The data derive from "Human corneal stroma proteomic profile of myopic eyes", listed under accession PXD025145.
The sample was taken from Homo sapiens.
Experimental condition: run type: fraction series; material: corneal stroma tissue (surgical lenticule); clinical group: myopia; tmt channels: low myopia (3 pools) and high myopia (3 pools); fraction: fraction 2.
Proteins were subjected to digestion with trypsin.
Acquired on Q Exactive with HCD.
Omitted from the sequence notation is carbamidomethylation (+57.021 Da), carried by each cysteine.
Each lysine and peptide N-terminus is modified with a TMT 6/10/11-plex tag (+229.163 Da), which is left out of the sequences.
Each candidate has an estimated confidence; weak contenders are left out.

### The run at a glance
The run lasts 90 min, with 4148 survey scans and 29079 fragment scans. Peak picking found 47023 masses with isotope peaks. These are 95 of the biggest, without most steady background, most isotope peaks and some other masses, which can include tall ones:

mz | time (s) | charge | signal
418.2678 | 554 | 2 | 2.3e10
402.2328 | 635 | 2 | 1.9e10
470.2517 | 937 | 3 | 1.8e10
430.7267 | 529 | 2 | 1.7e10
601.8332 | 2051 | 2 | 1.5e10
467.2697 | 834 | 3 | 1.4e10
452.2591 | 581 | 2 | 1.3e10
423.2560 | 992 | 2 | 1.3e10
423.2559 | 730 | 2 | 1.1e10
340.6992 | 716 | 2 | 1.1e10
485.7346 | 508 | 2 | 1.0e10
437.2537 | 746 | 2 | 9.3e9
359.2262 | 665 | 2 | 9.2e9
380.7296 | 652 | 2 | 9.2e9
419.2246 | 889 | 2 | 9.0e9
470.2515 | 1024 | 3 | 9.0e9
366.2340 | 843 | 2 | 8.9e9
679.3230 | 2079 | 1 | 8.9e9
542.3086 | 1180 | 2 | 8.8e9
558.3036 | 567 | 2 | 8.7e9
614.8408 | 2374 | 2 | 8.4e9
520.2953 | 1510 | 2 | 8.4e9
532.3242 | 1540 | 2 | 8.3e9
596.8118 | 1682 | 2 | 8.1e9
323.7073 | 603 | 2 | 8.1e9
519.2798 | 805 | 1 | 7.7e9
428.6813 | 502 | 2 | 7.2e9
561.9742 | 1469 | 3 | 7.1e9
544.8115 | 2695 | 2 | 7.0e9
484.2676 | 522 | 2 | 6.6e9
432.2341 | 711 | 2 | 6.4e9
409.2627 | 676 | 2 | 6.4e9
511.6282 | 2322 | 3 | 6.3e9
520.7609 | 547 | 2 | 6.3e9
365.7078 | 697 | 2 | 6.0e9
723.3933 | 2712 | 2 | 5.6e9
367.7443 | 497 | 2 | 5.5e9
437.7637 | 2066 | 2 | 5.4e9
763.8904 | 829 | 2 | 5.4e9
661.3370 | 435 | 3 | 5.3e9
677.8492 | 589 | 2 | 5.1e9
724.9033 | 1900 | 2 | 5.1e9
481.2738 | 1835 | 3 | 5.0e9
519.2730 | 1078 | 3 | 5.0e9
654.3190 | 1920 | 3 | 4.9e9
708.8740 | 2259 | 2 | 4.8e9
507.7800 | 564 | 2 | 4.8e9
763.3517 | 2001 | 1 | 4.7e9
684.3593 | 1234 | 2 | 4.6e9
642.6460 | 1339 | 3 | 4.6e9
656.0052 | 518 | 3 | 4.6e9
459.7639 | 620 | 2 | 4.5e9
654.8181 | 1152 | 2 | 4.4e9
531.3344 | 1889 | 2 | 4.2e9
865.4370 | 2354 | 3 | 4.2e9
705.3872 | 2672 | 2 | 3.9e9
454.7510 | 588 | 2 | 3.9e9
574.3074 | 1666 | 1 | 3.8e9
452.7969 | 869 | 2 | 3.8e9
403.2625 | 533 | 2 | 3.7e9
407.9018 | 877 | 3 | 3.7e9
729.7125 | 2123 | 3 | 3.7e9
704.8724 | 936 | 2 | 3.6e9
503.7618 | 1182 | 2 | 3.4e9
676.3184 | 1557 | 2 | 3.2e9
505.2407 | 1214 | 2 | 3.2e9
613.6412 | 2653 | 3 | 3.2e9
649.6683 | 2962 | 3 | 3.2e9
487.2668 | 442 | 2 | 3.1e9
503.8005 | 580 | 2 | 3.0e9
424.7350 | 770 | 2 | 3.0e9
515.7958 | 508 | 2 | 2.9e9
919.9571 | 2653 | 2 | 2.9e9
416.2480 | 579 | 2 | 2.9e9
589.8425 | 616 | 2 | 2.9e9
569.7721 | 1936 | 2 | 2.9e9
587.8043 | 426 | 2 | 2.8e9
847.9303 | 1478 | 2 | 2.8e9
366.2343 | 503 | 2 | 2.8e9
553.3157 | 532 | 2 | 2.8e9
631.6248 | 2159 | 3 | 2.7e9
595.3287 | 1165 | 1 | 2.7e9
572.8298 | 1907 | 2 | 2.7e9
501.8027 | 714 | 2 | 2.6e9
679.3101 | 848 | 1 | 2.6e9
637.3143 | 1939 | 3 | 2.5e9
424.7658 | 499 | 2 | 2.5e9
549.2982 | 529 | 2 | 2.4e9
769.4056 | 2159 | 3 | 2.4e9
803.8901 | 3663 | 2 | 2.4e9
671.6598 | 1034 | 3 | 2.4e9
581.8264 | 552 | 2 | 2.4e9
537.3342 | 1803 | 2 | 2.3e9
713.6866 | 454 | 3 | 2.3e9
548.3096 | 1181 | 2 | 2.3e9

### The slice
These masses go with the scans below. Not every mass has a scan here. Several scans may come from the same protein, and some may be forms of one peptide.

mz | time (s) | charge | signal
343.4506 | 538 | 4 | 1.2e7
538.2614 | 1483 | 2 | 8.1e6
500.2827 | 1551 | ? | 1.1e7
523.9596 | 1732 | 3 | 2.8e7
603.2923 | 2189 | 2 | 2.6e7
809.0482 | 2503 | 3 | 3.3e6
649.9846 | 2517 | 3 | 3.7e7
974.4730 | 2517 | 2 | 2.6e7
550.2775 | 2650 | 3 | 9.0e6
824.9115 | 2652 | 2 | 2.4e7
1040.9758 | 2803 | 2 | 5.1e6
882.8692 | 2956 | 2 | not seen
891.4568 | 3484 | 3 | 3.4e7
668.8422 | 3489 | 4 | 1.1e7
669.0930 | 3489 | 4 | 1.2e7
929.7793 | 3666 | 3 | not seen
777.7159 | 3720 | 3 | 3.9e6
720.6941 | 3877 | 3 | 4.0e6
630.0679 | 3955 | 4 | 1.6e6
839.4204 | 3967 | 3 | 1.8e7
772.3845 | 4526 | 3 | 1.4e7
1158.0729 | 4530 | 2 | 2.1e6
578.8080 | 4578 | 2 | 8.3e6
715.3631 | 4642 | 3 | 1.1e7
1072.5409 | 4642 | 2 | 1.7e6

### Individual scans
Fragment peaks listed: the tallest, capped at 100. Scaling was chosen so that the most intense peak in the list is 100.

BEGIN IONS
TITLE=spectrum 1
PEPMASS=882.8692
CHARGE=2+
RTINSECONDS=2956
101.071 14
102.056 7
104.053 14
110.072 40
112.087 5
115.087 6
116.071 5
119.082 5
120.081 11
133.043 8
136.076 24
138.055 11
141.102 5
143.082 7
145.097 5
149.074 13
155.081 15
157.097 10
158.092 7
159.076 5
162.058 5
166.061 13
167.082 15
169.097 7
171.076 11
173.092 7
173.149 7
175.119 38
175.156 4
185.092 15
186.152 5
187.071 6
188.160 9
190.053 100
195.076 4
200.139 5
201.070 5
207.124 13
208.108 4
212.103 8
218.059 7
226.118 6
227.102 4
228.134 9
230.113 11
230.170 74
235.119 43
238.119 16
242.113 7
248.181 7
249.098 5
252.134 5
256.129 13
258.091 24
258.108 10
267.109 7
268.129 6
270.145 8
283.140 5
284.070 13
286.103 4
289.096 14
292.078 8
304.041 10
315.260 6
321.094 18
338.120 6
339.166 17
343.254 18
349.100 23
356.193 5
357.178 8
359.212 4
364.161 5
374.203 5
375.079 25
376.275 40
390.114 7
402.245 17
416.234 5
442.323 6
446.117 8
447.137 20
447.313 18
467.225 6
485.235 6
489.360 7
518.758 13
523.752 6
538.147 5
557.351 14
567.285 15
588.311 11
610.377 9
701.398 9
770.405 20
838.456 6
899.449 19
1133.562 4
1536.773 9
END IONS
Interpreted peaks: no assignments
Proposed sequence: unassigned

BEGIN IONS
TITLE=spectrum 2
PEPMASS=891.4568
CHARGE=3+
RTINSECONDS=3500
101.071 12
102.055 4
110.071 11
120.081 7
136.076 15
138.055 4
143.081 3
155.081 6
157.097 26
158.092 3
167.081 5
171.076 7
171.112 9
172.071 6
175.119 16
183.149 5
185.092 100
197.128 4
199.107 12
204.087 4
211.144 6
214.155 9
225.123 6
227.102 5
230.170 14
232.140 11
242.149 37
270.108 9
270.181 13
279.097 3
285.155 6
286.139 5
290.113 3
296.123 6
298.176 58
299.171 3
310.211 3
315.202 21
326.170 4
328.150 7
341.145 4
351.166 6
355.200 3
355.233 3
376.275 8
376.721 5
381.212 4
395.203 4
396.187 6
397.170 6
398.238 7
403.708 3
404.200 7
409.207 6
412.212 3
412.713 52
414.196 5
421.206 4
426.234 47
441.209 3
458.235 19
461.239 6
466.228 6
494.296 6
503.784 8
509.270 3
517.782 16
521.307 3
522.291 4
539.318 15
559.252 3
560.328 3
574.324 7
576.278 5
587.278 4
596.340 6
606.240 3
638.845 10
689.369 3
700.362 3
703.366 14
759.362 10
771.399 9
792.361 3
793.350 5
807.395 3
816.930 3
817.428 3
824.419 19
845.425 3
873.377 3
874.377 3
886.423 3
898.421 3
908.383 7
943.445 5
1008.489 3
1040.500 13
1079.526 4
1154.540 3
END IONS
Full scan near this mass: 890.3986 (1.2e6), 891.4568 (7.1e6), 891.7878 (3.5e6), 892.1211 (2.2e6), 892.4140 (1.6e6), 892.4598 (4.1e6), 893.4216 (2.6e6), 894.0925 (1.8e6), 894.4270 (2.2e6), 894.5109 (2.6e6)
Interpreted peaks: immonium E = 102.055 | immonium H = 110.071 | y(1)-NH3+ = 158.092 | y(1)+ = 175.119 | intact tag = 230.170 | y(2)+ = 232.140 | internal GDP = 270.108 | internal DPL = 326.170 | internal PGDA = 341.145 | b(4)++ = 355.200 | b(5)-H2O++ = 403.708 | b(5)-NH3++ = 404.200 | b(5)++ = 412.713 | y(4)-NH3+ = 441.209 | y(4)+ = 458.235 | b(6)++ = 461.239 | b(7)-NH3++ = 509.270 | b(7)++ = 517.782 | b(8)++ = 574.324 | y(5)+ = 587.278 | b(9)++ = 638.845 | y(6)+ = 700.362 | b(10)++ = 703.366 | y(7)+ = 771.399 | b(5)-NH3+ = 807.395 | b(12)++ = 816.930 | b(12)++ isotope = 817.428 | b(5)+ = 824.419 | y(8)+ = 886.423 | y(9)+ = 943.445 | y(10)+ = 1040.500 | y(20)++ = 1079.526 | y(11)+ = 1154.540
Proposed sequence: REHGDPLIEELNPGDALEPEGR, probability 0.99
Source protein: Cartilage acidic protein 1 (CRTAC1, Q9NQ79)

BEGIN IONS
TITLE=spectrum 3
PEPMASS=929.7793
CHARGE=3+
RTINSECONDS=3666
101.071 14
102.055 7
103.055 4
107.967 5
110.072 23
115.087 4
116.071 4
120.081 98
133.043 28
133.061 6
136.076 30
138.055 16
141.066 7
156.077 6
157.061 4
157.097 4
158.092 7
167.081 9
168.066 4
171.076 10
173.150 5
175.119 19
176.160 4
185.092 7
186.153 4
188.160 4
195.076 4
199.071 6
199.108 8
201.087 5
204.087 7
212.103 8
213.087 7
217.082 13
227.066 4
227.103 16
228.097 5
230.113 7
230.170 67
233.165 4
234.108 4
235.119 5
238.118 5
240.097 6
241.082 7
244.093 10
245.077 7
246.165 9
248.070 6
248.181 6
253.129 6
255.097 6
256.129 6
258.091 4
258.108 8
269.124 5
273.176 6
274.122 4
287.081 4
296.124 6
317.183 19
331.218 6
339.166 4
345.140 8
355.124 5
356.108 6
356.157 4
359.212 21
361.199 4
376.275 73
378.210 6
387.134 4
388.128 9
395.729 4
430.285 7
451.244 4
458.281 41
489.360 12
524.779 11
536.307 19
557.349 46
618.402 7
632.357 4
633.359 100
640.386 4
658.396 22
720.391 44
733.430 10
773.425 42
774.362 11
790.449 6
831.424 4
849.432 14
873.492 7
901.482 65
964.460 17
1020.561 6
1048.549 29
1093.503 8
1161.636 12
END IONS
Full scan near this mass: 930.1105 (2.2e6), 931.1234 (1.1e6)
Interpreted peaks: immonium Q = 101.071 | immonium E = 102.055 | immonium F = 120.081 | immonium C(cam) = 133.043 | internal SP-CO = 157.097 | internal SP-H2O = 167.081 | internal SP = 185.092 | internal TD-H2O = 199.071 | internal TQ-H2O = 212.103 | internal TD = 217.082 | internal ED-H2O = 227.066 | internal TQ = 230.113 | intact tag = 230.170 | internal QE-H2O = 240.097 | internal DQ = 244.093 | internal ED = 245.077 | internal CS = 248.070 | internal PC = 258.091 | internal QE = 258.108 | internal LC = 274.122 | y(3)++ = 317.183 | a(1)+ = 331.218 | internal TDQ = 345.140 | b(1)+ = 359.212 | y(1)+ = 376.275 | a(2)+ = 430.285 | b(2)+ = 458.281 | y(2)+ = 536.307 | b(3)+ = 557.349 | y(3)+ = 633.359 | b(4)-H2O+ = 640.386 | b(4)+ = 658.396 | y(4)+ = 720.391 | b(5)+ = 773.425 | y(5)-H2O+ = 831.424 | y(5)+ = 849.432 | a(6)+ = 873.492 | b(6)+ = 901.482 | y(6)+ = 964.460 | a(7)+ = 1020.561 | b(7)+ = 1048.549 | y(7)+ = 1093.503 | b(8)+ = 1161.636
Proposed sequence: EVVTDQFLCSGTQEDESPCK, probability 0.99
Source protein: Complement C2 (C2, P06681)

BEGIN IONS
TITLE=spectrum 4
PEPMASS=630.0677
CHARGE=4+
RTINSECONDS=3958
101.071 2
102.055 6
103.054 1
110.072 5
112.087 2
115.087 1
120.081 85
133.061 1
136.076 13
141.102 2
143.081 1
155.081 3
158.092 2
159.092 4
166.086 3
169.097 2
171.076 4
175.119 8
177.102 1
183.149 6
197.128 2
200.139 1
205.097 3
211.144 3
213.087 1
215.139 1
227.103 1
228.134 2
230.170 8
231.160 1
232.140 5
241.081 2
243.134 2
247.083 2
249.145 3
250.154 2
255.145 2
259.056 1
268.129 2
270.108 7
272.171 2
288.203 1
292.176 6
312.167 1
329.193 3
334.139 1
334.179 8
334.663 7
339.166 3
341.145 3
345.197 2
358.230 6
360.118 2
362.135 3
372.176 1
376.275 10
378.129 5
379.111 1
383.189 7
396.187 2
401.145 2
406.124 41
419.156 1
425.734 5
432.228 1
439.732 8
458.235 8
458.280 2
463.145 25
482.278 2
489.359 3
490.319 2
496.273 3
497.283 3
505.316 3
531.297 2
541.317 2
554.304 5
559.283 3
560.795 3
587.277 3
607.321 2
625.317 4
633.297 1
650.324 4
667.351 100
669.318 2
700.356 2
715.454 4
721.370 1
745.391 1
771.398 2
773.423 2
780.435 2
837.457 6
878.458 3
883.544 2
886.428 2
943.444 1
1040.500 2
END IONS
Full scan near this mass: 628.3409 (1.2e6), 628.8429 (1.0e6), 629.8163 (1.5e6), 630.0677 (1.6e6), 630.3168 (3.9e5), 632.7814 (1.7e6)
Interpreted peaks: immonium E = 102.055 | immonium H = 110.072 | immonium R-NH3 = 112.087 | y(1)-NH3+ = 158.092 | y(1)+ = 175.119 | intact tag = 230.170 | y(2)+ = 232.140 | b(4)++ = 334.663 | b(5)++ = 383.189 | b(6)++ = 439.732 | y(4)+ = 458.235 | b(2)+ = 496.273 | b(8)++ = 560.795 | y(5)+ = 587.277 | b(9)++ = 625.317 | y(6)+ = 700.356 | y(7)+ = 771.398 | b(6)+ = 878.458 | y(8)+ = 886.428 | y(9)+ = 943.444 | y(10)+ = 1040.500
Proposed sequence: EHGDPLIEELNPGDALEPEGR selected as M+1, probability 0.90
Source protein: Cartilage acidic protein 1 (CRTAC1, Q9NQ79)

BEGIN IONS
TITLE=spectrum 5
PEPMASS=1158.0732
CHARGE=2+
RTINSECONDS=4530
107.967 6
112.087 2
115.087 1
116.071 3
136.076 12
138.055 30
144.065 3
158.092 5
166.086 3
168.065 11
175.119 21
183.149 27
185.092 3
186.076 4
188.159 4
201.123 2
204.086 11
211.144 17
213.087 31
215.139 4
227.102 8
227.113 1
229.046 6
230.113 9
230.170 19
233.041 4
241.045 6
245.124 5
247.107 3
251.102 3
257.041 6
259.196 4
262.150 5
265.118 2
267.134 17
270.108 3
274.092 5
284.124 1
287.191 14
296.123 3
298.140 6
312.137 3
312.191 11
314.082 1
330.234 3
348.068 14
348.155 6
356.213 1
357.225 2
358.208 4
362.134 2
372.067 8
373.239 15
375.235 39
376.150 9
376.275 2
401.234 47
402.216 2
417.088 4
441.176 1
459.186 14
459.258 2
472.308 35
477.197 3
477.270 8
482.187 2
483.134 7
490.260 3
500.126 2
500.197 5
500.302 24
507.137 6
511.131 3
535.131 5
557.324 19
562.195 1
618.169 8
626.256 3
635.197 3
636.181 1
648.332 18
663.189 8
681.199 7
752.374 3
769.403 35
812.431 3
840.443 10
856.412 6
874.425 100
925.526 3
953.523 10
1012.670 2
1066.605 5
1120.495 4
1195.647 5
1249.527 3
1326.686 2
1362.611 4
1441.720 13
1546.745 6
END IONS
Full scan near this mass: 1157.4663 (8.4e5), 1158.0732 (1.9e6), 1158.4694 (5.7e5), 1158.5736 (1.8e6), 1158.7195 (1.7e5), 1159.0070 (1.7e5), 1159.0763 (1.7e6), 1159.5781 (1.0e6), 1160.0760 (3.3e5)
Interpreted peaks: immonium R-NH3 = 112.087 | y(1)-NH3+ = 158.092 | y(1)+ = 175.119 | internal PD-CO = 185.092 | internal LS = 201.123 | internal PD = 213.087 | internal PE = 227.102 | intact tag = 230.170 | y(2)-NH3+ = 245.124 | a(1)+ = 259.196 | y(2)+ = 262.150 | internal GPD = 270.108 | internal PDA = 284.124 | b(1)+ = 287.191 | internal PEA = 298.140 | y(3)-H2O+ = 357.225 | y(3)-NH3+ = 358.208 | a(2)+ = 373.239 | y(3)+ = 375.235 | b(2)+ = 401.234 | a(3)+ = 472.308 | y(4)+ = 490.260 | internal PEASD = 500.197 | b(3)+ = 500.302 | b(4)+ = 557.324 | y(6)+ = 648.332 | b(6)-NH3+ = 752.374 | b(6)+ = 769.403 | b(7)+ = 840.443 | y(8)-H2O+ = 856.412 | y(8)+ = 874.425 | a(8)+ = 925.526 | b(8)+ = 953.523 | b(9)+ = 1066.605 | y(10)+ = 1120.495 | b(10)+ = 1195.647 | y(11)+ = 1249.527 | b(11)+ = 1326.686 | y(12)+ = 1362.611 | b(12)+ = 1441.720 | y(14)+ = 1546.745
Proposed sequence: GNVGPDALIEMDPEASDLSR, probability 0.99
Source protein: Cartilage acidic protein 1 (CRTAC1, Q9NQ79)

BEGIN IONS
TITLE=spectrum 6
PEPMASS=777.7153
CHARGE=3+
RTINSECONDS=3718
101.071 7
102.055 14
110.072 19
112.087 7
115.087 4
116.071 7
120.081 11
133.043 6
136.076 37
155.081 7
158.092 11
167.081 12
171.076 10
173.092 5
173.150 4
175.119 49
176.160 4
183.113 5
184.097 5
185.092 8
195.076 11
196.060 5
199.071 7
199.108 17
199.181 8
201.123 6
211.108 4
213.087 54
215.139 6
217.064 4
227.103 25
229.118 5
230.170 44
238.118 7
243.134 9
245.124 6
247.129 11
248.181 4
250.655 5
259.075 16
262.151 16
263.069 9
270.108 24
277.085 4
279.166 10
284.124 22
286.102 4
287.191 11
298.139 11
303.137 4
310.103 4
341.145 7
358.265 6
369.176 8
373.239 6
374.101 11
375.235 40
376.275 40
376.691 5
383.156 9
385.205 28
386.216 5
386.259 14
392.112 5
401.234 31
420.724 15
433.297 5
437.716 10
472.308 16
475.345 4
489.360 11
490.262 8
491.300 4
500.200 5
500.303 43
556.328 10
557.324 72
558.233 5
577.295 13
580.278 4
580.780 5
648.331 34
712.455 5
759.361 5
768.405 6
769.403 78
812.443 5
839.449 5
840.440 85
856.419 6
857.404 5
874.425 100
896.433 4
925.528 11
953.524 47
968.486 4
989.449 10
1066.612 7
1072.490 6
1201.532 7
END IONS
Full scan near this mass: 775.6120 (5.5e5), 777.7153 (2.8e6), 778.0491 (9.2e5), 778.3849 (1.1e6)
Relative to scan 5, this peptide measures about 15.99 Da heavier. Recurring here: that scan's b(8)+, b(9)+, y(1)+, y(2)+, y(3)+, y(4)+, y(6)+ and y(8)+.
Interpreted peaks: immonium E = 102.055 | immonium R-NH3 = 112.087 | internal GP = 155.081 | y(1)-NH3+ = 158.092 | y(1)+ = 175.119 | internal LS-H2O = 183.113 | internal PD-CO = 185.092 | internal PE-CO = 199.108 | internal LS = 201.123 | internal PD = 213.087 | internal IE-CO = 215.139 | internal PE = 227.103 | internal DL = 229.118 | intact tag = 230.170 | internal IE = 243.134 | y(2)-NH3+ = 245.124 | internal EM[+15.9949]-H2O = 259.075 | y(2)+ = 262.151 | internal M[+15.9949]D = 263.069 | internal GPD = 270.108 | internal EM[+15.9949] = 277.085 | internal PDA = 284.124 | b(1)+ = 287.191 | internal PEA = 298.139 | internal GPDA = 341.145 | internal VGPD = 369.176 | a(2)+ = 373.239 | internal EM[+15.9949]D-H2O = 374.101 | y(3)+ = 375.235 | internal EM[+15.9949]D = 392.112 | b(2)+ = 401.234 | y(8)++ = 437.716 | a(3)+ = 472.308 | y(4)+ = 490.262 | internal PEASD = 500.200 | b(3)+ = 500.303 | b(4)+ = 557.324 | y(5)+ = 577.295 | y(6)+ = 648.331 | y(7)-H2O+ = 759.361 | b(6)+ = 769.403 | a(7)+ = 812.443 | b(7)+ = 840.440 | y(8)-H2O+ = 856.419 | y(8)-NH3+ = 857.404 | y(8)+ = 874.425 | a(8)+ = 925.528 | b(8)+ = 953.524 | y(9)+ = 989.449 | b(9)+ = 1066.612 | y(10)-CH4SO+ = 1072.490 | y(11)-CH4SO+ = 1201.532
Proposed sequence: GNVGPDALIEM[+15.9949]DPEASDLSR, probability 0.99
Source protein: Cartilage acidic protein 1 (CRTAC1, Q9NQ79)

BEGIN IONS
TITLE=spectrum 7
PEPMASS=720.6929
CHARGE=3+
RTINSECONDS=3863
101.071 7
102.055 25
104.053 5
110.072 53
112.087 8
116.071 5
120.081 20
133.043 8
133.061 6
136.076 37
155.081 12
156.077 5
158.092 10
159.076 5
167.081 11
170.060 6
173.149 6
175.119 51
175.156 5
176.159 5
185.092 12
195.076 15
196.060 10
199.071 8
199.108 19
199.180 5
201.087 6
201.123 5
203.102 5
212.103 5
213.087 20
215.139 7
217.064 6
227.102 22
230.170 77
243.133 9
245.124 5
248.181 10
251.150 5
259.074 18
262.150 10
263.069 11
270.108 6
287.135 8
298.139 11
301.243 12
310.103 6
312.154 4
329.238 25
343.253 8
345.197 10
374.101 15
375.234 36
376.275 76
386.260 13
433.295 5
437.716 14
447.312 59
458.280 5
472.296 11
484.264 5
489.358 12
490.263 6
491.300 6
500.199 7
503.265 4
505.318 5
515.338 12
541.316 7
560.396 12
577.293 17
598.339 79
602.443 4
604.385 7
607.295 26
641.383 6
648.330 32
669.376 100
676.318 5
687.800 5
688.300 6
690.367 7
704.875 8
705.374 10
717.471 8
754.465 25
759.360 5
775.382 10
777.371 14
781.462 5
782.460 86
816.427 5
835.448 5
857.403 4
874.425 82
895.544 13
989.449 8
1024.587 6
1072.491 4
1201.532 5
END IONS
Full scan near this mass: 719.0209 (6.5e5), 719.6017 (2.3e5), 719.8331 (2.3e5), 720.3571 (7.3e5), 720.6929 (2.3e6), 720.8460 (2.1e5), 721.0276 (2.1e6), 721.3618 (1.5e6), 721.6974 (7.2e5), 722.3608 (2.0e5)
Relative to scan 6, the neutral mass is about 171.07 Da lighter. The peaks in common include that scan's y(2)+, y(3)+, y(4)+, y(5)+, y(6)+, y(8)+, y(8)++ and y(9)+. Moved by the same mass: that scan's b(3)+ to 329.238 (b(1)+ here), b(4)+ to 386.260 (b(2)+ here), b(6)+ to 598.339 (b(4)+ here), b(7)+ to 669.376 (b(5)+ here), b(8)+ to 782.460 (b(6)+ here).
Interpreted peaks: immonium E = 102.055 | immonium M = 104.053 | immonium R-NH3 = 112.087 | internal GP = 155.081 | y(1)-NH3+ = 158.092 | internal AS = 159.076 | y(1)+ = 175.119 | internal PD-CO = 185.092 | internal PE-CO = 199.108 | internal EA = 201.087 | internal LS = 201.123 | internal PD = 213.087 | internal IE-CO = 215.139 | internal PE = 227.102 | intact tag = 230.170 | internal IE = 243.133 | y(2)-NH3+ = 245.124 | y(2)+ = 262.150 | internal M[+15.9949]D = 263.069 | internal GPD = 270.108 | internal PEA = 298.139 | a(1)+ = 301.243 | b(1)+ = 329.238 | y(3)+ = 375.234 | b(2)+ = 386.260 | y(8)++ = 437.716 | y(4)+ = 490.263 | internal PEASD = 500.199 | y(5)+ = 577.293 | b(4)+ = 598.339 | a(5)+ = 641.383 | y(6)+ = 648.330 | b(5)+ = 669.376 | a(6)+ = 754.465 | y(7)-H2O+ = 759.360 | y(7)+ = 777.371 | b(6)+ = 782.460 | y(8)-NH3+ = 857.403 | y(8)+ = 874.425 | b(7)+ = 895.544 | y(9)+ = 989.449 | b(8)+ = 1024.587 | y(10)-CH4SO+ = 1072.491 | y(11)-CH4SO+ = 1201.532
Proposed sequence: VGPDALIEM[+15.9949]DPEASDLSR, probability 0.99
Source protein: Cartilage acidic protein 1 (CRTAC1, Q9NQ79)

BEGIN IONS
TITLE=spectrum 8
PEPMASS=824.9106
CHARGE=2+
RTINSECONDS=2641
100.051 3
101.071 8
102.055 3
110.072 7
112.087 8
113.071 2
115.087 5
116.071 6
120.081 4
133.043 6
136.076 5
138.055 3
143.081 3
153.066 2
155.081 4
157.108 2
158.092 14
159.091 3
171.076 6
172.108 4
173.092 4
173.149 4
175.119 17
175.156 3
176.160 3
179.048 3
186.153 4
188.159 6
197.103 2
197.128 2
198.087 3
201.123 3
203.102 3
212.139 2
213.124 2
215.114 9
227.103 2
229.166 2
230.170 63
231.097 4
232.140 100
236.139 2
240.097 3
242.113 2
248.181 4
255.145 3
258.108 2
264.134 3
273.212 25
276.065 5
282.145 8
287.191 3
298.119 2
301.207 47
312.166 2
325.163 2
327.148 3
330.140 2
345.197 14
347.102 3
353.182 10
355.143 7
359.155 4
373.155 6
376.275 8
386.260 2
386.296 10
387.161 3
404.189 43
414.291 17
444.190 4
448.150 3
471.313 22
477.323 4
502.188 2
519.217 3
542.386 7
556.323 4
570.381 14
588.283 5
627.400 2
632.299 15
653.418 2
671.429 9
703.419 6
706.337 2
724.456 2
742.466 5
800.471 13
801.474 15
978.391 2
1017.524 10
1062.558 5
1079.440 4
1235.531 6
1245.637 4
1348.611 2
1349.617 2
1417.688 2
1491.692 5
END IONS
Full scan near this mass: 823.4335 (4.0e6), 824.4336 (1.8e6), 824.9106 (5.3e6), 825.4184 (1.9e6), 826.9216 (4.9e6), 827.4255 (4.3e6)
Interpreted peaks: immonium R-NH3 = 112.087 | immonium C(cam) = 133.043 | internal TA-H2O = 155.081 | y(1)-H2O+ = 157.108 | y(1)-NH3+ = 158.092 | internal TA = 173.092 | y(1)+ = 175.119 | internal VT = 201.123 | y(2)-NH3+ = 215.114 | intact tag = 230.170 | y(2)+ = 232.140 | a(1)+ = 273.212 | internal CD = 276.065 | b(1)+ = 301.207 | y(3)-NH3+ = 330.140 | internal ACD = 347.102 | a(2)+ = 386.296 | y(4)-NH3+ = 387.161 | y(4)+ = 404.189 | b(2)+ = 414.291 | internal TACD = 448.150 | b(3)+ = 471.313 | y(5)-NH3+ = 502.188 | y(5)+ = 519.217 | a(4)+ = 542.386 | b(4)+ = 570.381 | y(6)+ = 632.299 | b(5)-H2O+ = 653.418 | b(5)+ = 671.429 | b(6)-H2O+ = 724.456 | b(6)+ = 742.466 | y(9)+ = 978.391 | b(8)+ = 1017.524 | y(10)+ = 1079.440 | y(12)+ = 1235.531 | b(10)+ = 1245.637 | y(13)+ = 1348.611 | y(13)+ isotope = 1349.617 | b(12)+ = 1417.688
Proposed sequence: AIGVTACDIDGDGR, probability 0.99
Source protein: Cartilage acidic protein 1 (CRTAC1, Q9NQ79)

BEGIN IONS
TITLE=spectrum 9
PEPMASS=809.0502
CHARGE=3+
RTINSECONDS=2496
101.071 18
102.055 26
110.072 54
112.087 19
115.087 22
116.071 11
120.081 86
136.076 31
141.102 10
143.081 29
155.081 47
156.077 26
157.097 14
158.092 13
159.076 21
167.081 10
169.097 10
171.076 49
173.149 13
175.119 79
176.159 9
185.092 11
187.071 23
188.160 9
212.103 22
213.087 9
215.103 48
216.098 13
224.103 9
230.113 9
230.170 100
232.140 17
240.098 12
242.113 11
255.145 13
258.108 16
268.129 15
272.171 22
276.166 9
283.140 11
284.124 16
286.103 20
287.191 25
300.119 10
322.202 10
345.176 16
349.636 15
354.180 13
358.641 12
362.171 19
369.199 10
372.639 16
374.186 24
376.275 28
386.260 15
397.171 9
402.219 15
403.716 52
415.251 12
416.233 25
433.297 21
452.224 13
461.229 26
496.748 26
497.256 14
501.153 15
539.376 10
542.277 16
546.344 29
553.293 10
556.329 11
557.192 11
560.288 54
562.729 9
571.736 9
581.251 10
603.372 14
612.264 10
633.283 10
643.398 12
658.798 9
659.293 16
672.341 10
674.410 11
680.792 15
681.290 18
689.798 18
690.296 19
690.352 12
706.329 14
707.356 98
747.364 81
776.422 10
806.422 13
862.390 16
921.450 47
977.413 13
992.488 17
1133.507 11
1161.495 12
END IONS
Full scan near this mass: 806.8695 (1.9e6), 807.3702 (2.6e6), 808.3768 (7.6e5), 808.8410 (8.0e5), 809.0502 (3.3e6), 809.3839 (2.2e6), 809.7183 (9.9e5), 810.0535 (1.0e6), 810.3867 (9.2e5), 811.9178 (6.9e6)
Interpreted peaks: immonium Q = 101.071 | immonium H = 110.072 | immonium R-NH3 = 112.087 | immonium F = 120.081 | y(1)-NH3+ = 158.092 | y(1)+ = 175.119 | internal AAS-H2O = 212.103 | internal SAG = 216.098 | internal AAS = 230.113 | intact tag = 230.170 | y(2)+ = 232.140 | internal DAA = 258.108 | b(1)+ = 287.191 | internal FVD = 362.171 | y(3)+ = 369.199 | y(6)++ = 374.186 | b(2)+ = 402.219 | y(4)+ = 497.256 | b(4)-H2O+ = 542.277 | b(4)+ = 560.288 | y(5)-NH3+ = 633.283 | b(5)+ = 707.356 | y(6)+ = 747.364 | b(6)+ = 806.422 | y(7)+ = 862.390 | b(7)+ = 921.450 | y(8)+ = 977.413 | b(8)+ = 992.488 | y(10)+ = 1133.507
Proposed sequence: GDGTFVDAAASAGVDDPH[+15.9949]QHGR, probability 0.50 or GDGTFVDAAASAGVDDP[+15.9949]HQHGR, probability 0.25
Source protein: Cartilage acidic protein 1 (CRTAC1, Q9NQ79), if the peptide is right

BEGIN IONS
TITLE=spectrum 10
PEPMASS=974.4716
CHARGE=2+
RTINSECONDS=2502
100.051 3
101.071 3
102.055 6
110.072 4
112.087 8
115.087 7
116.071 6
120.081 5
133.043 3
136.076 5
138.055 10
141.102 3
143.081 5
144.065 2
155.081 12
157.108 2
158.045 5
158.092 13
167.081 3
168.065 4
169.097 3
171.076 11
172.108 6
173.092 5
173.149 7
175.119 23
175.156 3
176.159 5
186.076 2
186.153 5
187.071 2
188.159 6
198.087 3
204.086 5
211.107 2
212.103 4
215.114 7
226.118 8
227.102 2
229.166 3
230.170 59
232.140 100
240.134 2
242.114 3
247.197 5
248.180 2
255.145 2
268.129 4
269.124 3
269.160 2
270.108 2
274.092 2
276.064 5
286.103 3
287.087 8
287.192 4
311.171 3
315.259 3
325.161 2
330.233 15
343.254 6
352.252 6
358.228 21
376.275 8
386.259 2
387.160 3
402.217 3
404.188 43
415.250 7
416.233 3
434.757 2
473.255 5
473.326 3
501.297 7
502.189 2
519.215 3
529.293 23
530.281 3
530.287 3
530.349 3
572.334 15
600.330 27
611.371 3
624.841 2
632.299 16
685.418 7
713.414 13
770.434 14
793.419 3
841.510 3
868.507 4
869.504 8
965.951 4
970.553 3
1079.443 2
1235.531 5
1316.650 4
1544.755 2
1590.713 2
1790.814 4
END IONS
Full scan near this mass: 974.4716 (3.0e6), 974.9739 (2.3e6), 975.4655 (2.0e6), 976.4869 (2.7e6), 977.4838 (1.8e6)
Against scan 8, the neutral mass is about 299.12 Da heavier. The peaks in common include scan 8's y(1)+, y(2)+, y(4)+, y(5)+, y(6)+, y(10)+ and y(12)+. Moved by the same mass: scan 8's b(1)+ to 600.330 (b(4)+ here), b(2)+ to 713.414 (b(5)+ here), b(3)+ to 770.434 (b(6)+ here), b(4)+ to 869.504 (b(7)+ here), b(5)+ to 970.553 (b(8)+ here).
Interpreted peaks: immonium Q = 101.071 | immonium R-NH3 = 112.087 | immonium C(cam) = 133.043 | internal TA-H2O = 155.081 | y(1)-H2O+ = 157.108 | y(1)-NH3+ = 158.092 | internal TA = 173.092 | y(1)+ = 175.119 | y(2)-NH3+ = 215.114 | intact tag = 230.170 | y(2)+ = 232.140 | internal CD = 276.064 | a(1)+ = 330.233 | b(1)+ = 358.228 | y(4)-NH3+ = 387.160 | y(4)+ = 404.188 | b(2)+ = 415.250 | a(3)+ = 501.297 | y(5)-NH3+ = 502.189 | y(5)+ = 519.215 | b(3)+ = 529.293 | a(4)+ = 572.334 | b(4)+ = 600.330 | y(6)+ = 632.299 | a(5)+ = 685.418 | b(5)+ = 713.414 | b(6)+ = 770.434 | a(7)+ = 841.510 | b(7)+ = 869.504 | precursor-NH3++ = 965.951 | b(8)+ = 970.553 | y(10)+ = 1079.443 | y(12)+ = 1235.531 | b(11)+ = 1316.650 | b(13)+ = 1544.755 | y(16)+ = 1590.713
Proposed sequence: QGNAIGVTACDIDGDGR, probability 0.99
Source protein: Cartilage acidic protein 1 (CRTAC1, Q9NQ79)

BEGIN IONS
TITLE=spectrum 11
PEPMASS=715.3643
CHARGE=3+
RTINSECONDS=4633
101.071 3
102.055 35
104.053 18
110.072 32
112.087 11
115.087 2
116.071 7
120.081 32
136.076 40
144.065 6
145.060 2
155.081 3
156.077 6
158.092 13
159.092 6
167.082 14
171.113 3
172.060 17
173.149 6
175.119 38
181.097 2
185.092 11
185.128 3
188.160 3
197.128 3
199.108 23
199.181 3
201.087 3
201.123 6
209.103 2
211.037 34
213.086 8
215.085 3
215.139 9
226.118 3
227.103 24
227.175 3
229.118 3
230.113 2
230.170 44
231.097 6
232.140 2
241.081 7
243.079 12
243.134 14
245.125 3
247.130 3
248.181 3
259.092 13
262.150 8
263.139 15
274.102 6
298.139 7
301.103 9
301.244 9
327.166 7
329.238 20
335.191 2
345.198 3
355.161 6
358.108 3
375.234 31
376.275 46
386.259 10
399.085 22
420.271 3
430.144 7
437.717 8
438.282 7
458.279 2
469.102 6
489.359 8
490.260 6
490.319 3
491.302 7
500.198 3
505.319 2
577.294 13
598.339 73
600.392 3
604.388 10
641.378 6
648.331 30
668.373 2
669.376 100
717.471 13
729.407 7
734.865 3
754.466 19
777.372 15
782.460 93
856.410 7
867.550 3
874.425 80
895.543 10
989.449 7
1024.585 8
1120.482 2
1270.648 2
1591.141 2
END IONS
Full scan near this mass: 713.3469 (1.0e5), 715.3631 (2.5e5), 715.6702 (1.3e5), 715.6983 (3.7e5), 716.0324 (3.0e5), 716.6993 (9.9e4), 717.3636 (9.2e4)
Against scan 7, this peptide measures about 15.99 Da lighter. The peaks in common include that scan's y(3)+, y(4)+, y(5)+, y(6)+, y(7)+, y(8)+, y(8)++ and y(9)+.
Interpreted peaks: immonium E = 102.055 | immonium M = 104.053 | immonium R-NH3 = 112.087 | internal GP = 155.081 | y(1)-NH3+ = 158.092 | y(1)+ = 175.119 | internal PD-CO = 185.092 | internal AL = 185.128 | internal PE-CO = 199.108 | internal LI-CO = 199.181 | internal EA = 201.087 | internal LS = 201.123 | internal PD = 213.086 | internal IE-CO = 215.139 | internal PE = 227.103 | internal LI = 227.175 | internal DL = 229.118 | intact tag = 230.170 | internal IE = 243.134 | y(2)-NH3+ = 245.125 | y(2)+ = 262.150 | internal ASD = 274.102 | internal PEA = 298.139 | a(1)+ = 301.244 | b(1)+ = 329.238 | y(3)+ = 375.234 | b(2)+ = 386.259 | y(8)++ = 437.717 | y(4)+ = 490.260 | internal PEASD = 500.198 | y(5)+ = 577.294 | b(4)+ = 598.339 | a(5)+ = 641.378 | y(6)+ = 648.331 | b(5)+ = 669.376 | a(6)+ = 754.466 | y(7)+ = 777.372 | b(6)+ = 782.460 | y(8)-H2O+ = 856.410 | a(7)+ = 867.550 | y(8)+ = 874.425 | b(7)+ = 895.543 | y(9)+ = 989.449 | b(8)+ = 1024.585 | y(10)+ = 1120.482 | b(10)+ = 1270.648
Proposed sequence: VGPDALIEMDPEASDLSR, probability 0.99
Source protein: Cartilage acidic protein 1 (CRTAC1, Q9NQ79)

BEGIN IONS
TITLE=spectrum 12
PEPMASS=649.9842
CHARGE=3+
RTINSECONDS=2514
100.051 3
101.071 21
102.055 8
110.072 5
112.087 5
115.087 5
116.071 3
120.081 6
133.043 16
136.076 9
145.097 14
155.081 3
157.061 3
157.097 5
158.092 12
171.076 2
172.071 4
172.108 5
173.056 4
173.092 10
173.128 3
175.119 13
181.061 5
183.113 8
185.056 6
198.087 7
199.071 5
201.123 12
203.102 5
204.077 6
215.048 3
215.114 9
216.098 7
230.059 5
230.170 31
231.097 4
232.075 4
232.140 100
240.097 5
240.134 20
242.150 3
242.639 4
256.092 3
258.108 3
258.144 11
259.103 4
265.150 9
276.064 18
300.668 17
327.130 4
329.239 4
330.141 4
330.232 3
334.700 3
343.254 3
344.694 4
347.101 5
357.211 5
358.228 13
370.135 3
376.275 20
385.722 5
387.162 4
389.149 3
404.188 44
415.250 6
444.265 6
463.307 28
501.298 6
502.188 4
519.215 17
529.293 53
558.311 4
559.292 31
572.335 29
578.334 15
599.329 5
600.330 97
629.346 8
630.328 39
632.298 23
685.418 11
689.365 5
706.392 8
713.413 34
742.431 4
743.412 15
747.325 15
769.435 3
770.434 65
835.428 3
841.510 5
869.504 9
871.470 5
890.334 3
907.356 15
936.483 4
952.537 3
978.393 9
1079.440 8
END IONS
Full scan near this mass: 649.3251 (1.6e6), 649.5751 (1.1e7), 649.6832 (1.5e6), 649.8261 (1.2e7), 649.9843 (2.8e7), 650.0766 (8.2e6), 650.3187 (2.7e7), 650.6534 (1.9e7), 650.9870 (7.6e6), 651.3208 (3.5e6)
The same neutral mass as scan 10, in a different charge state and at about the same time. Shared peaks include scan 10's b(6)+, b(7)+, y(1)+, y(2)+, y(4)+, y(5)+, y(6)+ and y(10)+.
Interpreted peaks: immonium Q = 101.071 | immonium R-NH3 = 112.087 | immonium C(cam) = 133.043 | internal TA-CO = 145.097 | internal TA-H2O = 155.081 | internal GV = 157.097 | y(1)-NH3+ = 158.092 | internal GN = 172.071 | internal DG = 173.056 | internal TA = 173.092 | internal VT-CO = 173.128 | y(1)+ = 175.119 | internal VT-H2O = 183.113 | internal VT = 201.123 | y(2)-NH3+ = 215.114 | intact tag = 230.170 | internal AC = 232.075 | y(2)+ = 232.140 | internal GVT-H2O = 240.134 | internal AIG = 242.150 | internal GVT = 258.144 | internal CD = 276.064 | y(3)-NH3+ = 330.141 | a(1)+ = 330.232 | internal ACD = 347.101 | b(1)+ = 358.228 | y(4)-NH3+ = 387.162 | internal CDI = 389.149 | y(4)+ = 404.188 | b(2)+ = 415.250 | a(3)+ = 501.298 | y(5)-NH3+ = 502.188 | y(5)+ = 519.215 | b(3)+ = 529.293 | a(4)+ = 572.335 | b(4)+ = 600.330 | y(6)+ = 632.298 | a(5)+ = 685.418 | b(5)+ = 713.413 | y(7)+ = 747.325 | b(6)+ = 770.434 | a(7)+ = 841.510 | b(7)+ = 869.504 | y(8)-NH3+ = 890.334 | y(8)+ = 907.356 | b(8)-H2O+ = 952.537 | y(9)+ = 978.393 | y(10)+ = 1079.440
Proposed sequence: QGNAIGVTACDIDGDGR, probability 0.99
Source protein: Cartilage acidic protein 1 (CRTAC1, Q9NQ79)

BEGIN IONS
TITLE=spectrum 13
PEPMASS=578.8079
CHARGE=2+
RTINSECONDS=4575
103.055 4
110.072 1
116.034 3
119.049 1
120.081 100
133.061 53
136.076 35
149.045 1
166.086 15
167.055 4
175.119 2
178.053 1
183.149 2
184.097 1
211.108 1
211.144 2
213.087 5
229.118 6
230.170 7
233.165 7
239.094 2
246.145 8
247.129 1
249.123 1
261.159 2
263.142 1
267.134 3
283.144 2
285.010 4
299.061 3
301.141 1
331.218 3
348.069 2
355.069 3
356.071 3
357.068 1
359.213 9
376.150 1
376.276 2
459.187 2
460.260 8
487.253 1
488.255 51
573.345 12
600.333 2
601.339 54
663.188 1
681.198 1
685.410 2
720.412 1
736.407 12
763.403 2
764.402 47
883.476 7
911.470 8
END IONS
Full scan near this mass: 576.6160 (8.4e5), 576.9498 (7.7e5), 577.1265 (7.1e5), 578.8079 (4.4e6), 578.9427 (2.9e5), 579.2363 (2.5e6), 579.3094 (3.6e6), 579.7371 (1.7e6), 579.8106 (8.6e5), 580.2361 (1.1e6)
Interpreted peaks: y(1)-NH3+ = 116.034 | immonium F = 120.081 | y(1)+ = 133.061 | immonium Y = 136.076 | y(2)-NH3+ = 229.118 | intact tag = 230.170 | internal FL-CO = 233.165 | y(2)+ = 246.145 | internal FL = 261.159 | a(1)+ = 331.218 | b(1)+ = 359.213 | a(2)+ = 460.260 | b(2)+ = 488.255 | a(3)+ = 573.345 | b(3)+ = 601.339 | a(4)+ = 736.407 | b(4)+ = 764.402 | a(5)+ = 883.476 | b(5)+ = 911.470
Proposed sequence: EEIYFLN, probability 0.95
Source protein: Cartilage acidic protein 1 (CRTAC1, Q9NQ79)

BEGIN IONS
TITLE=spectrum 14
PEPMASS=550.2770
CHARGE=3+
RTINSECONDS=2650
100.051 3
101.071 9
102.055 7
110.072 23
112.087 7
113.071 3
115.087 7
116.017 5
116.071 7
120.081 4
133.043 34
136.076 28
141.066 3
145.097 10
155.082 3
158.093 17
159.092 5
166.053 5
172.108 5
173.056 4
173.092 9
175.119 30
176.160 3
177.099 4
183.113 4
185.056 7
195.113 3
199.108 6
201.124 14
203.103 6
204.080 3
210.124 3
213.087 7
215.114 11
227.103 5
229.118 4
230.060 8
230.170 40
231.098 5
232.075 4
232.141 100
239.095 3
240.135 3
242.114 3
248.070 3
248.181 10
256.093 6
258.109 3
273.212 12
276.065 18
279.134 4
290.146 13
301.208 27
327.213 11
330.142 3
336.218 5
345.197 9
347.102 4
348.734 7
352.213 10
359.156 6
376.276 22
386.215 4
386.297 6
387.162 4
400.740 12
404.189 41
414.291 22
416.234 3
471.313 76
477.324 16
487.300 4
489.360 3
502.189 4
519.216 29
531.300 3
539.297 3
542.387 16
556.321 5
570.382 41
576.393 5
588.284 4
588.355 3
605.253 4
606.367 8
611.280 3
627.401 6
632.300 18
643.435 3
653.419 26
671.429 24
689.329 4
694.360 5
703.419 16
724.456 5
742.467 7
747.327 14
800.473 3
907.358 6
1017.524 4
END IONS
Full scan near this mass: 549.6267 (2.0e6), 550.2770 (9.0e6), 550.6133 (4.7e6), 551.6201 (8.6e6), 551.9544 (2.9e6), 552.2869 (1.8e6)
Same neutral mass as scan 8, in a different charge state and at about the same time. Shared peaks include that scan's b(5)+, b(6)+, b(8)+, y(1)+, y(2)+, y(4)+, y(5)+ and y(6)+.
Interpreted peaks: immonium R-NH3 = 112.087 | immonium C(cam) = 133.043 | internal TA-CO = 145.097 | internal TA-H2O = 155.082 | y(1)-NH3+ = 158.093 | internal DG = 173.056 | internal TA = 173.092 | y(1)+ = 175.119 | internal VT-H2O = 183.113 | internal VT = 201.124 | internal AC-CO = 204.080 | y(2)-NH3+ = 215.114 | internal DI = 229.118 | intact tag = 230.170 | internal AC = 232.075 | y(2)+ = 232.141 | internal CD-CO = 248.070 | a(1)+ = 273.212 | internal CD = 276.065 | b(1)+ = 301.208 | y(3)-NH3+ = 330.142 | internal ACD = 347.102 | a(2)+ = 386.297 | y(4)-NH3+ = 387.162 | y(4)+ = 404.189 | b(2)+ = 414.291 | b(3)+ = 471.313 | y(5)-NH3+ = 502.189 | y(5)+ = 519.216 | a(4)+ = 542.387 | b(4)+ = 570.382 | y(6)+ = 632.300 | a(5)+ = 643.435 | b(5)-H2O+ = 653.419 | b(5)+ = 671.429 | b(6)-H2O+ = 724.456 | b(6)+ = 742.467 | y(7)+ = 747.327 | y(8)+ = 907.358 | b(8)+ = 1017.524
Proposed sequence: AIGVTACDIDGDGR, probability 0.99
Source protein: Cartilage acidic protein 1 (CRTAC1, Q9NQ79)

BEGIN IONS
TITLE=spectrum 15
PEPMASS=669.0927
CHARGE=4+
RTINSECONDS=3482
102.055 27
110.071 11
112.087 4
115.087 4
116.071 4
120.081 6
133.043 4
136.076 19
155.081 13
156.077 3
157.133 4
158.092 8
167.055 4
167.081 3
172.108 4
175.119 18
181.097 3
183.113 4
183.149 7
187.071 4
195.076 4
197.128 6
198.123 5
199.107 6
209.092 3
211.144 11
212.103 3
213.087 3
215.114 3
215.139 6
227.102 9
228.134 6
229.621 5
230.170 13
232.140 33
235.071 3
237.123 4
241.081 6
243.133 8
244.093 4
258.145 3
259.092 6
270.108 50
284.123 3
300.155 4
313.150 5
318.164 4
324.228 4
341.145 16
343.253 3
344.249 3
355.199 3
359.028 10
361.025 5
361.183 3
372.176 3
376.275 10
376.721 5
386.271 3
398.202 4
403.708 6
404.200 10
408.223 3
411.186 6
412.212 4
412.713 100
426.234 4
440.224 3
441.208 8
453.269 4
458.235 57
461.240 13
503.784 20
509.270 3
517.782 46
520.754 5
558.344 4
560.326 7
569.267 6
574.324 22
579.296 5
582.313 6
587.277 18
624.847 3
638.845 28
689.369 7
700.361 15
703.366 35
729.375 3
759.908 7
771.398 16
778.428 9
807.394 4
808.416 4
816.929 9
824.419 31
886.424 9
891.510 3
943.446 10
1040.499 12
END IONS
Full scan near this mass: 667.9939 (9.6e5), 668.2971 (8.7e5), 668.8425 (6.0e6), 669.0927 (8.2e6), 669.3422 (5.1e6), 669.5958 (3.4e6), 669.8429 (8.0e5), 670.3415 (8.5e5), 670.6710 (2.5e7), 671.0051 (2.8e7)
Interpreted peaks: immonium E = 102.055 | immonium H = 110.071 | immonium R-NH3 = 112.087 | internal PG = 155.081 | y(1)-NH3+ = 158.092 | y(1)+ = 175.119 | y(3)++ = 181.097 | internal PL-CO = 183.149 | internal DA = 187.071 | internal EP-CO = 199.107 | internal EP-H2O = 209.092 | internal PL = 211.144 | internal NP = 212.103 | internal DP = 213.087 | y(2)-NH3+ = 215.114 | internal IE-CO = 215.139 | internal EP = 227.102 | internal LN = 228.134 | y(4)++ = 229.621 | intact tag = 230.170 | y(2)+ = 232.140 | internal EE-H2O = 241.081 | internal IE = 243.133 | internal GDA = 244.093 | internal EE = 259.092 | internal GDP = 270.108 | internal PEG = 284.123 | internal DAL = 300.155 | internal PLI = 324.228 | internal PGDA = 341.145 | b(4)++ = 355.199 | y(3)+ = 361.183 | internal IEE = 372.176 | b(1)+ = 386.271 | b(5)-H2O++ = 403.708 | b(5)-NH3++ = 404.200 | b(5)++ = 412.713 | b(9)+++ = 426.234 | y(4)-H2O+ = 440.224 | y(4)-NH3+ = 441.208 | internal PLIE = 453.269 | y(4)+ = 458.235 | b(6)++ = 461.240 | b(7)-NH3++ = 509.270 | b(7)++ = 517.782 | y(10)++ = 520.754 | y(5)-H2O+ = 569.267 | b(8)++ = 574.324 | internal PLIEE = 582.313 | y(5)+ = 587.277 | b(9)++ = 638.845 | y(6)+ = 700.361 | b(10)++ = 703.366 | b(11)++ = 759.908 | y(7)+ = 771.398 | b(5)-NH3+ = 807.394 | b(12)-NH3++ = 808.416 | b(12)++ = 816.929 | b(5)+ = 824.419 | y(8)+ = 886.424 | y(9)+ = 943.446 | y(10)+ = 1040.499
Proposed sequence: REHGDPLIEELNPGDALEPEGR selected as M+1, probability 0.99
Source protein: Cartilage acidic protein 1 (CRTAC1, Q9NQ79)

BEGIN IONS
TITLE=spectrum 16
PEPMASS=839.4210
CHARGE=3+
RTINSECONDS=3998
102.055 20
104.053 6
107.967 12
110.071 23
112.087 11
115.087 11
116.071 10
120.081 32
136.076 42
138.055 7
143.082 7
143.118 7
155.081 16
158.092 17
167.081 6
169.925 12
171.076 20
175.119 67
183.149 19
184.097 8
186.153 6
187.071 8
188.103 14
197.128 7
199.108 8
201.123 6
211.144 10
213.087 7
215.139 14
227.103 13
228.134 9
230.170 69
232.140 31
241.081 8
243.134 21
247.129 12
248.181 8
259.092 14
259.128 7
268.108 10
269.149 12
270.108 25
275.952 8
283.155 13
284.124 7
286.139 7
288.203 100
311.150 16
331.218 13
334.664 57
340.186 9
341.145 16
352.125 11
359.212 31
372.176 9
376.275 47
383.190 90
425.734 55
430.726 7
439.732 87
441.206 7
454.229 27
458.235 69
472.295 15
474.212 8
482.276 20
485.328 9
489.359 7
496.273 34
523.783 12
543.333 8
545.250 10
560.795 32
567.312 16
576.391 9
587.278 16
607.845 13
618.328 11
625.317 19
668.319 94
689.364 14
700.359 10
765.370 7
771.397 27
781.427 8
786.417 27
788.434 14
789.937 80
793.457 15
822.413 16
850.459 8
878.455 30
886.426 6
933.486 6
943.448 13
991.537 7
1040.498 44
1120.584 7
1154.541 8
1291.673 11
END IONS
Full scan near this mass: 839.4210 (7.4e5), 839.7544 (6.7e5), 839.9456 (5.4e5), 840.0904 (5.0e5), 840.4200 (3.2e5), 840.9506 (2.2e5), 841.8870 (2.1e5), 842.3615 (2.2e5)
Relative to scan 2, this peptide measures about 156.11 Da lighter. The peaks in common include that scan's y(4)+, y(5)+, y(6)+, y(7)+, y(8)+, y(9)+, y(10)+ and y(11)+. Shifted by that mass, divided by the ion's charge: that scan's b(5)+ to 668.319 (b(4)+ here), b(5)++ to 334.664 (b(4)++ here), b(6)++ to 383.190 (b(5)++ here), b(7)++ to 439.732 (b(6)++ here), b(9)++ to 560.795 (b(8)++ here).
Interpreted peaks: immonium E = 102.055 | immonium H = 110.071 | immonium R-NH3 = 112.087 | internal PG = 155.081 | y(1)-NH3+ = 158.092 | y(1)+ = 175.119 | internal PL-CO = 183.149 | internal DA = 187.071 | internal EP-CO = 199.108 | internal PL = 211.144 | internal DP = 213.087 | internal IE-CO = 215.139 | internal EP = 227.103 | internal LN = 228.134 | intact tag = 230.170 | y(2)+ = 232.140 | internal EE-H2O = 241.081 | internal IE = 243.134 | internal EE = 259.092 | internal GDP = 270.108 | internal PEG = 284.124 | a(1)+ = 331.218 | b(4)++ = 334.664 | internal LEP = 340.186 | internal PGDA = 341.145 | b(1)+ = 359.212 | internal IEE = 372.176 | b(5)++ = 383.190 | b(6)-H2O++ = 430.726 | b(6)++ = 439.732 | y(4)-NH3+ = 441.206 | internal ELNP = 454.229 | y(4)+ = 458.235 | b(2)+ = 496.273 | b(8)++ = 560.795 | y(5)+ = 587.278 | b(9)++ = 625.317 | b(4)+ = 668.319 | y(6)+ = 700.359 | b(5)+ = 765.370 | y(7)+ = 771.397 | a(6)+ = 850.459 | b(6)+ = 878.455 | y(8)+ = 886.426 | y(9)+ = 943.448 | b(7)+ = 991.537 | y(10)+ = 1040.498 | b(8)+ = 1120.584 | y(11)+ = 1154.541
Proposed sequence: EHGDPLIEELNPGDALEPEGR, probability 0.99
Source protein: Cartilage acidic protein 1 (CRTAC1, Q9NQ79)

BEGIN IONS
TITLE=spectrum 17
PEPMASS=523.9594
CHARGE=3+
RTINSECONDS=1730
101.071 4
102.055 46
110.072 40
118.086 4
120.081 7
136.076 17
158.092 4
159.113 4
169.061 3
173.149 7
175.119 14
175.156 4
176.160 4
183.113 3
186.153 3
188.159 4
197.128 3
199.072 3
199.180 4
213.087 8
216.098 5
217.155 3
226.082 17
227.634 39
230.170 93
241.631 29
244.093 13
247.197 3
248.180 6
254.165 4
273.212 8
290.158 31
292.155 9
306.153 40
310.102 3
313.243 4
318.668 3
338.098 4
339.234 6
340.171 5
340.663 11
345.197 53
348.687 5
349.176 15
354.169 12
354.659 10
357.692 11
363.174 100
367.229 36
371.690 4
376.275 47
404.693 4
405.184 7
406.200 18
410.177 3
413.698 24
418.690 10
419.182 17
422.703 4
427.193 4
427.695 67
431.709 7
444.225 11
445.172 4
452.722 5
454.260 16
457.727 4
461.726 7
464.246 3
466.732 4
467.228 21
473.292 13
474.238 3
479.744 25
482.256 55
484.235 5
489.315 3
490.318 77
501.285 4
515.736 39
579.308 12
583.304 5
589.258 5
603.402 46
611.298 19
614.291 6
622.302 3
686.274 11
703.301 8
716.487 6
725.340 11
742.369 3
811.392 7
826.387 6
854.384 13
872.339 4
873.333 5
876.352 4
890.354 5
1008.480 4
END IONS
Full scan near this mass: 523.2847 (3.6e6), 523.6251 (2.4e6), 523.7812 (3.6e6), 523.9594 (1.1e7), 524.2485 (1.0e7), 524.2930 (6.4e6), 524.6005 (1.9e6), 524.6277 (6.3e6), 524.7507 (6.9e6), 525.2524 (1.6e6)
Interpreted peaks: immonium E = 102.055 | immonium H = 110.072 | internal EN-CO = 216.098 | internal EN-H2O = 226.082 | intact tag = 230.170 | b(2)++ = 241.631 | internal EN = 244.093 | b(3)++ = 306.153 | b(1)+ = 345.197 | b(4)-H2O++ = 354.169 | b(4)-NH3++ = 354.659 | b(4)++ = 363.174 | y(1)+ = 376.275 | b(5)-H2O++ = 418.690 | b(5)-NH3++ = 419.182 | b(5)++ = 427.695 | a(2)+ = 454.260 | b(2)-H2O+ = 464.246 | y(2)-NH3+ = 473.292 | b(2)+ = 482.256 | b(6)++ = 484.235 | y(2)+ = 490.318 | a(3)+ = 583.304 | y(3)+ = 603.402 | b(3)+ = 611.298 | y(4)+ = 716.487 | b(4)+ = 725.340 | a(5)+ = 826.387 | b(5)+ = 854.384
Proposed sequence: DHENELLNK, probability 0.99
Source protein: Complement C2 (C2, P06681)

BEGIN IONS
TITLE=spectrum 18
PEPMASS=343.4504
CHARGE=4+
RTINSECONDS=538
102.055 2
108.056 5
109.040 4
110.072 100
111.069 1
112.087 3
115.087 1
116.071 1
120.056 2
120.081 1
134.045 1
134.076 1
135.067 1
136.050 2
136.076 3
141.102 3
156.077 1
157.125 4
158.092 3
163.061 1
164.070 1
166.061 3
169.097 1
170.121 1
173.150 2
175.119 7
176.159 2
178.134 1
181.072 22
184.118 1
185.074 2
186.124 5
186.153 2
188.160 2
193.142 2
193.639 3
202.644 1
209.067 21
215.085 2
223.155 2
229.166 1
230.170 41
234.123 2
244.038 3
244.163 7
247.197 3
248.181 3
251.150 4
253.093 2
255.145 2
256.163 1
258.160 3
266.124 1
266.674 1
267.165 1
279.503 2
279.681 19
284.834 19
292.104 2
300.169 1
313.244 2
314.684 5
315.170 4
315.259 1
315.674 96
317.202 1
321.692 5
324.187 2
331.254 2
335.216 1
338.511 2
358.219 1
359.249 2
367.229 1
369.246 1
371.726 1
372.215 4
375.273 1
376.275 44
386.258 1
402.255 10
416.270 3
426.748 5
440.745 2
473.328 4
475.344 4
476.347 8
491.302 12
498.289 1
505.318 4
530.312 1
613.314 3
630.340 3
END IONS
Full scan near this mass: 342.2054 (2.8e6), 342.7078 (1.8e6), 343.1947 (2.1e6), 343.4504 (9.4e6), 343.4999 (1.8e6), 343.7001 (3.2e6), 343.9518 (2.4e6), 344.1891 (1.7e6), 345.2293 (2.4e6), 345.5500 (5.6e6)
Interpreted peaks: immonium E = 102.055 | immonium H = 110.072 | immonium R-NH3 = 112.087 | b(1)++ = 193.639 | internal IH-CO = 223.155 | intact tag = 230.170 | internal IH = 251.150 | internal HD = 253.093 | b(2)++ = 258.160 | y(3)++ = 314.684 | b(3)++ = 315.674 | y(1)-NH3+ = 359.249 | b(4)++ = 372.215 | y(1)+ = 376.275 | b(5)++ = 440.745 | y(2)+ = 491.302 | b(2)-NH3+ = 498.289 | b(3)-NH3+ = 613.314 | b(3)+ = 630.340
Proposed sequence: REDIHDK, probability 0.99
Source protein: Epithelial membrane protein 2 (EMP2, P54851)

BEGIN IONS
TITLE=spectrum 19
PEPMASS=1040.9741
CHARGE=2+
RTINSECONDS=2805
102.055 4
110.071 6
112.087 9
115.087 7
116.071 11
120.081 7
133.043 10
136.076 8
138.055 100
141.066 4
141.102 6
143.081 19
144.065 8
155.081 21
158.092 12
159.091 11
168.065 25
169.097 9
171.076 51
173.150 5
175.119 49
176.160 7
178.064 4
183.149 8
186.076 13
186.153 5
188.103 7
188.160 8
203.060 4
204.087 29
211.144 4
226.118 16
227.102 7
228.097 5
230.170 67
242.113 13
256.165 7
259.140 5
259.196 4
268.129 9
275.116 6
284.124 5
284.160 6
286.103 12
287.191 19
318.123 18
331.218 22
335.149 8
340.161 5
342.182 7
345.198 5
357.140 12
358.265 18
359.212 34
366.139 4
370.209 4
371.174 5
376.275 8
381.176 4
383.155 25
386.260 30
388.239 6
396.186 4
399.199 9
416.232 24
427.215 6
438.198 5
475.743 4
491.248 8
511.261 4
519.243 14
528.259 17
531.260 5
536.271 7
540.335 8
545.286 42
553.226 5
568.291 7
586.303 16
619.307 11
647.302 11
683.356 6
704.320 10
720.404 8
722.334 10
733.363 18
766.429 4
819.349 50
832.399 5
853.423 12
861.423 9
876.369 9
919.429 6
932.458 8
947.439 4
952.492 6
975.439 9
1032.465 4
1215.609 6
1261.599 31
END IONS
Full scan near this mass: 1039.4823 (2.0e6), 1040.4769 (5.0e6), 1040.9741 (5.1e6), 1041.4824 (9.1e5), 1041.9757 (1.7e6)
Interpreted peaks: immonium E = 102.055 | immonium R-NH3 = 112.087 | immonium C(cam) = 133.043 | y(1)-NH3+ = 158.092 | immonium W = 159.091 | y(1)+ = 175.119 | intact tag = 230.170 | y(2)-NH3+ = 318.123 | a(1)+ = 331.218 | y(2)+ = 335.149 | b(1)+ = 359.212 | internal PIC = 371.174 | a(2)+ = 491.248 | b(2)+ = 519.243 | y(4)-NH3+ = 528.259 | y(4)+ = 545.286 | a(3)+ = 619.307 | b(3)+ = 647.302 | b(4)+ = 704.320 | b(5)+ = 819.349 | y(7)+ = 832.399 | b(6)+ = 876.369 | y(8)+ = 919.429 | a(7)+ = 947.439 | b(7)+ = 975.439 | y(11)+ = 1261.599
Proposed sequence: ECQGN[+0.9840]GVWSGTEPICR selected as M+1, probability 0.90
Source protein: Complement C2 (C2, P06681)

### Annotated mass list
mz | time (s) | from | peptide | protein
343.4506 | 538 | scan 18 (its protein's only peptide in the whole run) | REDIHDK | EMP2 (rests on one peptide)
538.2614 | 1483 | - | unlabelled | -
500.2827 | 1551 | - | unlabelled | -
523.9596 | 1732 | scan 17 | DHENELLNK | C2
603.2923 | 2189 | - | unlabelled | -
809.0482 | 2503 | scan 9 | GDGTFVDAAASAGVDDPH[+15.9949]QHGR (only a guess) | CRTAC1, if the peptide is right
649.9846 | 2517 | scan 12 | QGNAIGVTACDIDGDGR | CRTAC1
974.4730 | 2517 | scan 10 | QGNAIGVTACDIDGDGR | CRTAC1
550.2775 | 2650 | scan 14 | AIGVTACDIDGDGR | CRTAC1
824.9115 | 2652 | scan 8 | AIGVTACDIDGDGR | CRTAC1
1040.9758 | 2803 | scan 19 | ECQGN[+0.9840]GVWSGTEPICR selected as M+1 | C2
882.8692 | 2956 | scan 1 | unlabelled | -
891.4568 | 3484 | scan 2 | REHGDPLIEELNPGDALEPEGR | CRTAC1
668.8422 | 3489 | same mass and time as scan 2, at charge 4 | REHGDPLIEELNPGDALEPEGR | CRTAC1
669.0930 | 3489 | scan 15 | REHGDPLIEELNPGDALEPEGR selected as M+1 | CRTAC1
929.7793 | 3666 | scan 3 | EVVTDQFLCSGTQEDESPCK | C2
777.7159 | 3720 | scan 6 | GNVGPDALIEM[+15.9949]DPEASDLSR | CRTAC1
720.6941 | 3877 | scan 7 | VGPDALIEM[+15.9949]DPEASDLSR | CRTAC1
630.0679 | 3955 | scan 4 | EHGDPLIEELNPGDALEPEGR selected as M+1 | CRTAC1
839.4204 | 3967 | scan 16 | EHGDPLIEELNPGDALEPEGR | CRTAC1
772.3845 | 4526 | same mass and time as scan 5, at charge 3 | GNVGPDALIEMDPEASDLSR | CRTAC1
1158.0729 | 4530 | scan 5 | GNVGPDALIEMDPEASDLSR | CRTAC1
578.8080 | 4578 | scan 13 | EEIYFLN | CRTAC1
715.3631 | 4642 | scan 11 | VGPDALIEMDPEASDLSR | CRTAC1
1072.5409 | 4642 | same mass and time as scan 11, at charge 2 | VGPDALIEMDPEASDLSR | CRTAC1

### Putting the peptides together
- Scans 2, 4, 5, 6, 7, 8, 10, 11, 12, 13, 14, 15 and 16: 7 peptides of Cartilage acidic protein 1 (CRTAC1, Q9NQ79). These scans cover residues 111-134, 201-220 and 382-403 of its 661 residues. Scan 9 may belong here too.
- Scans 3, 17 and 19: 3 peptides of Complement C2 (C2, P06681). These scans cover residues 190-205, 602-610 and 657-676 of its 752 residues.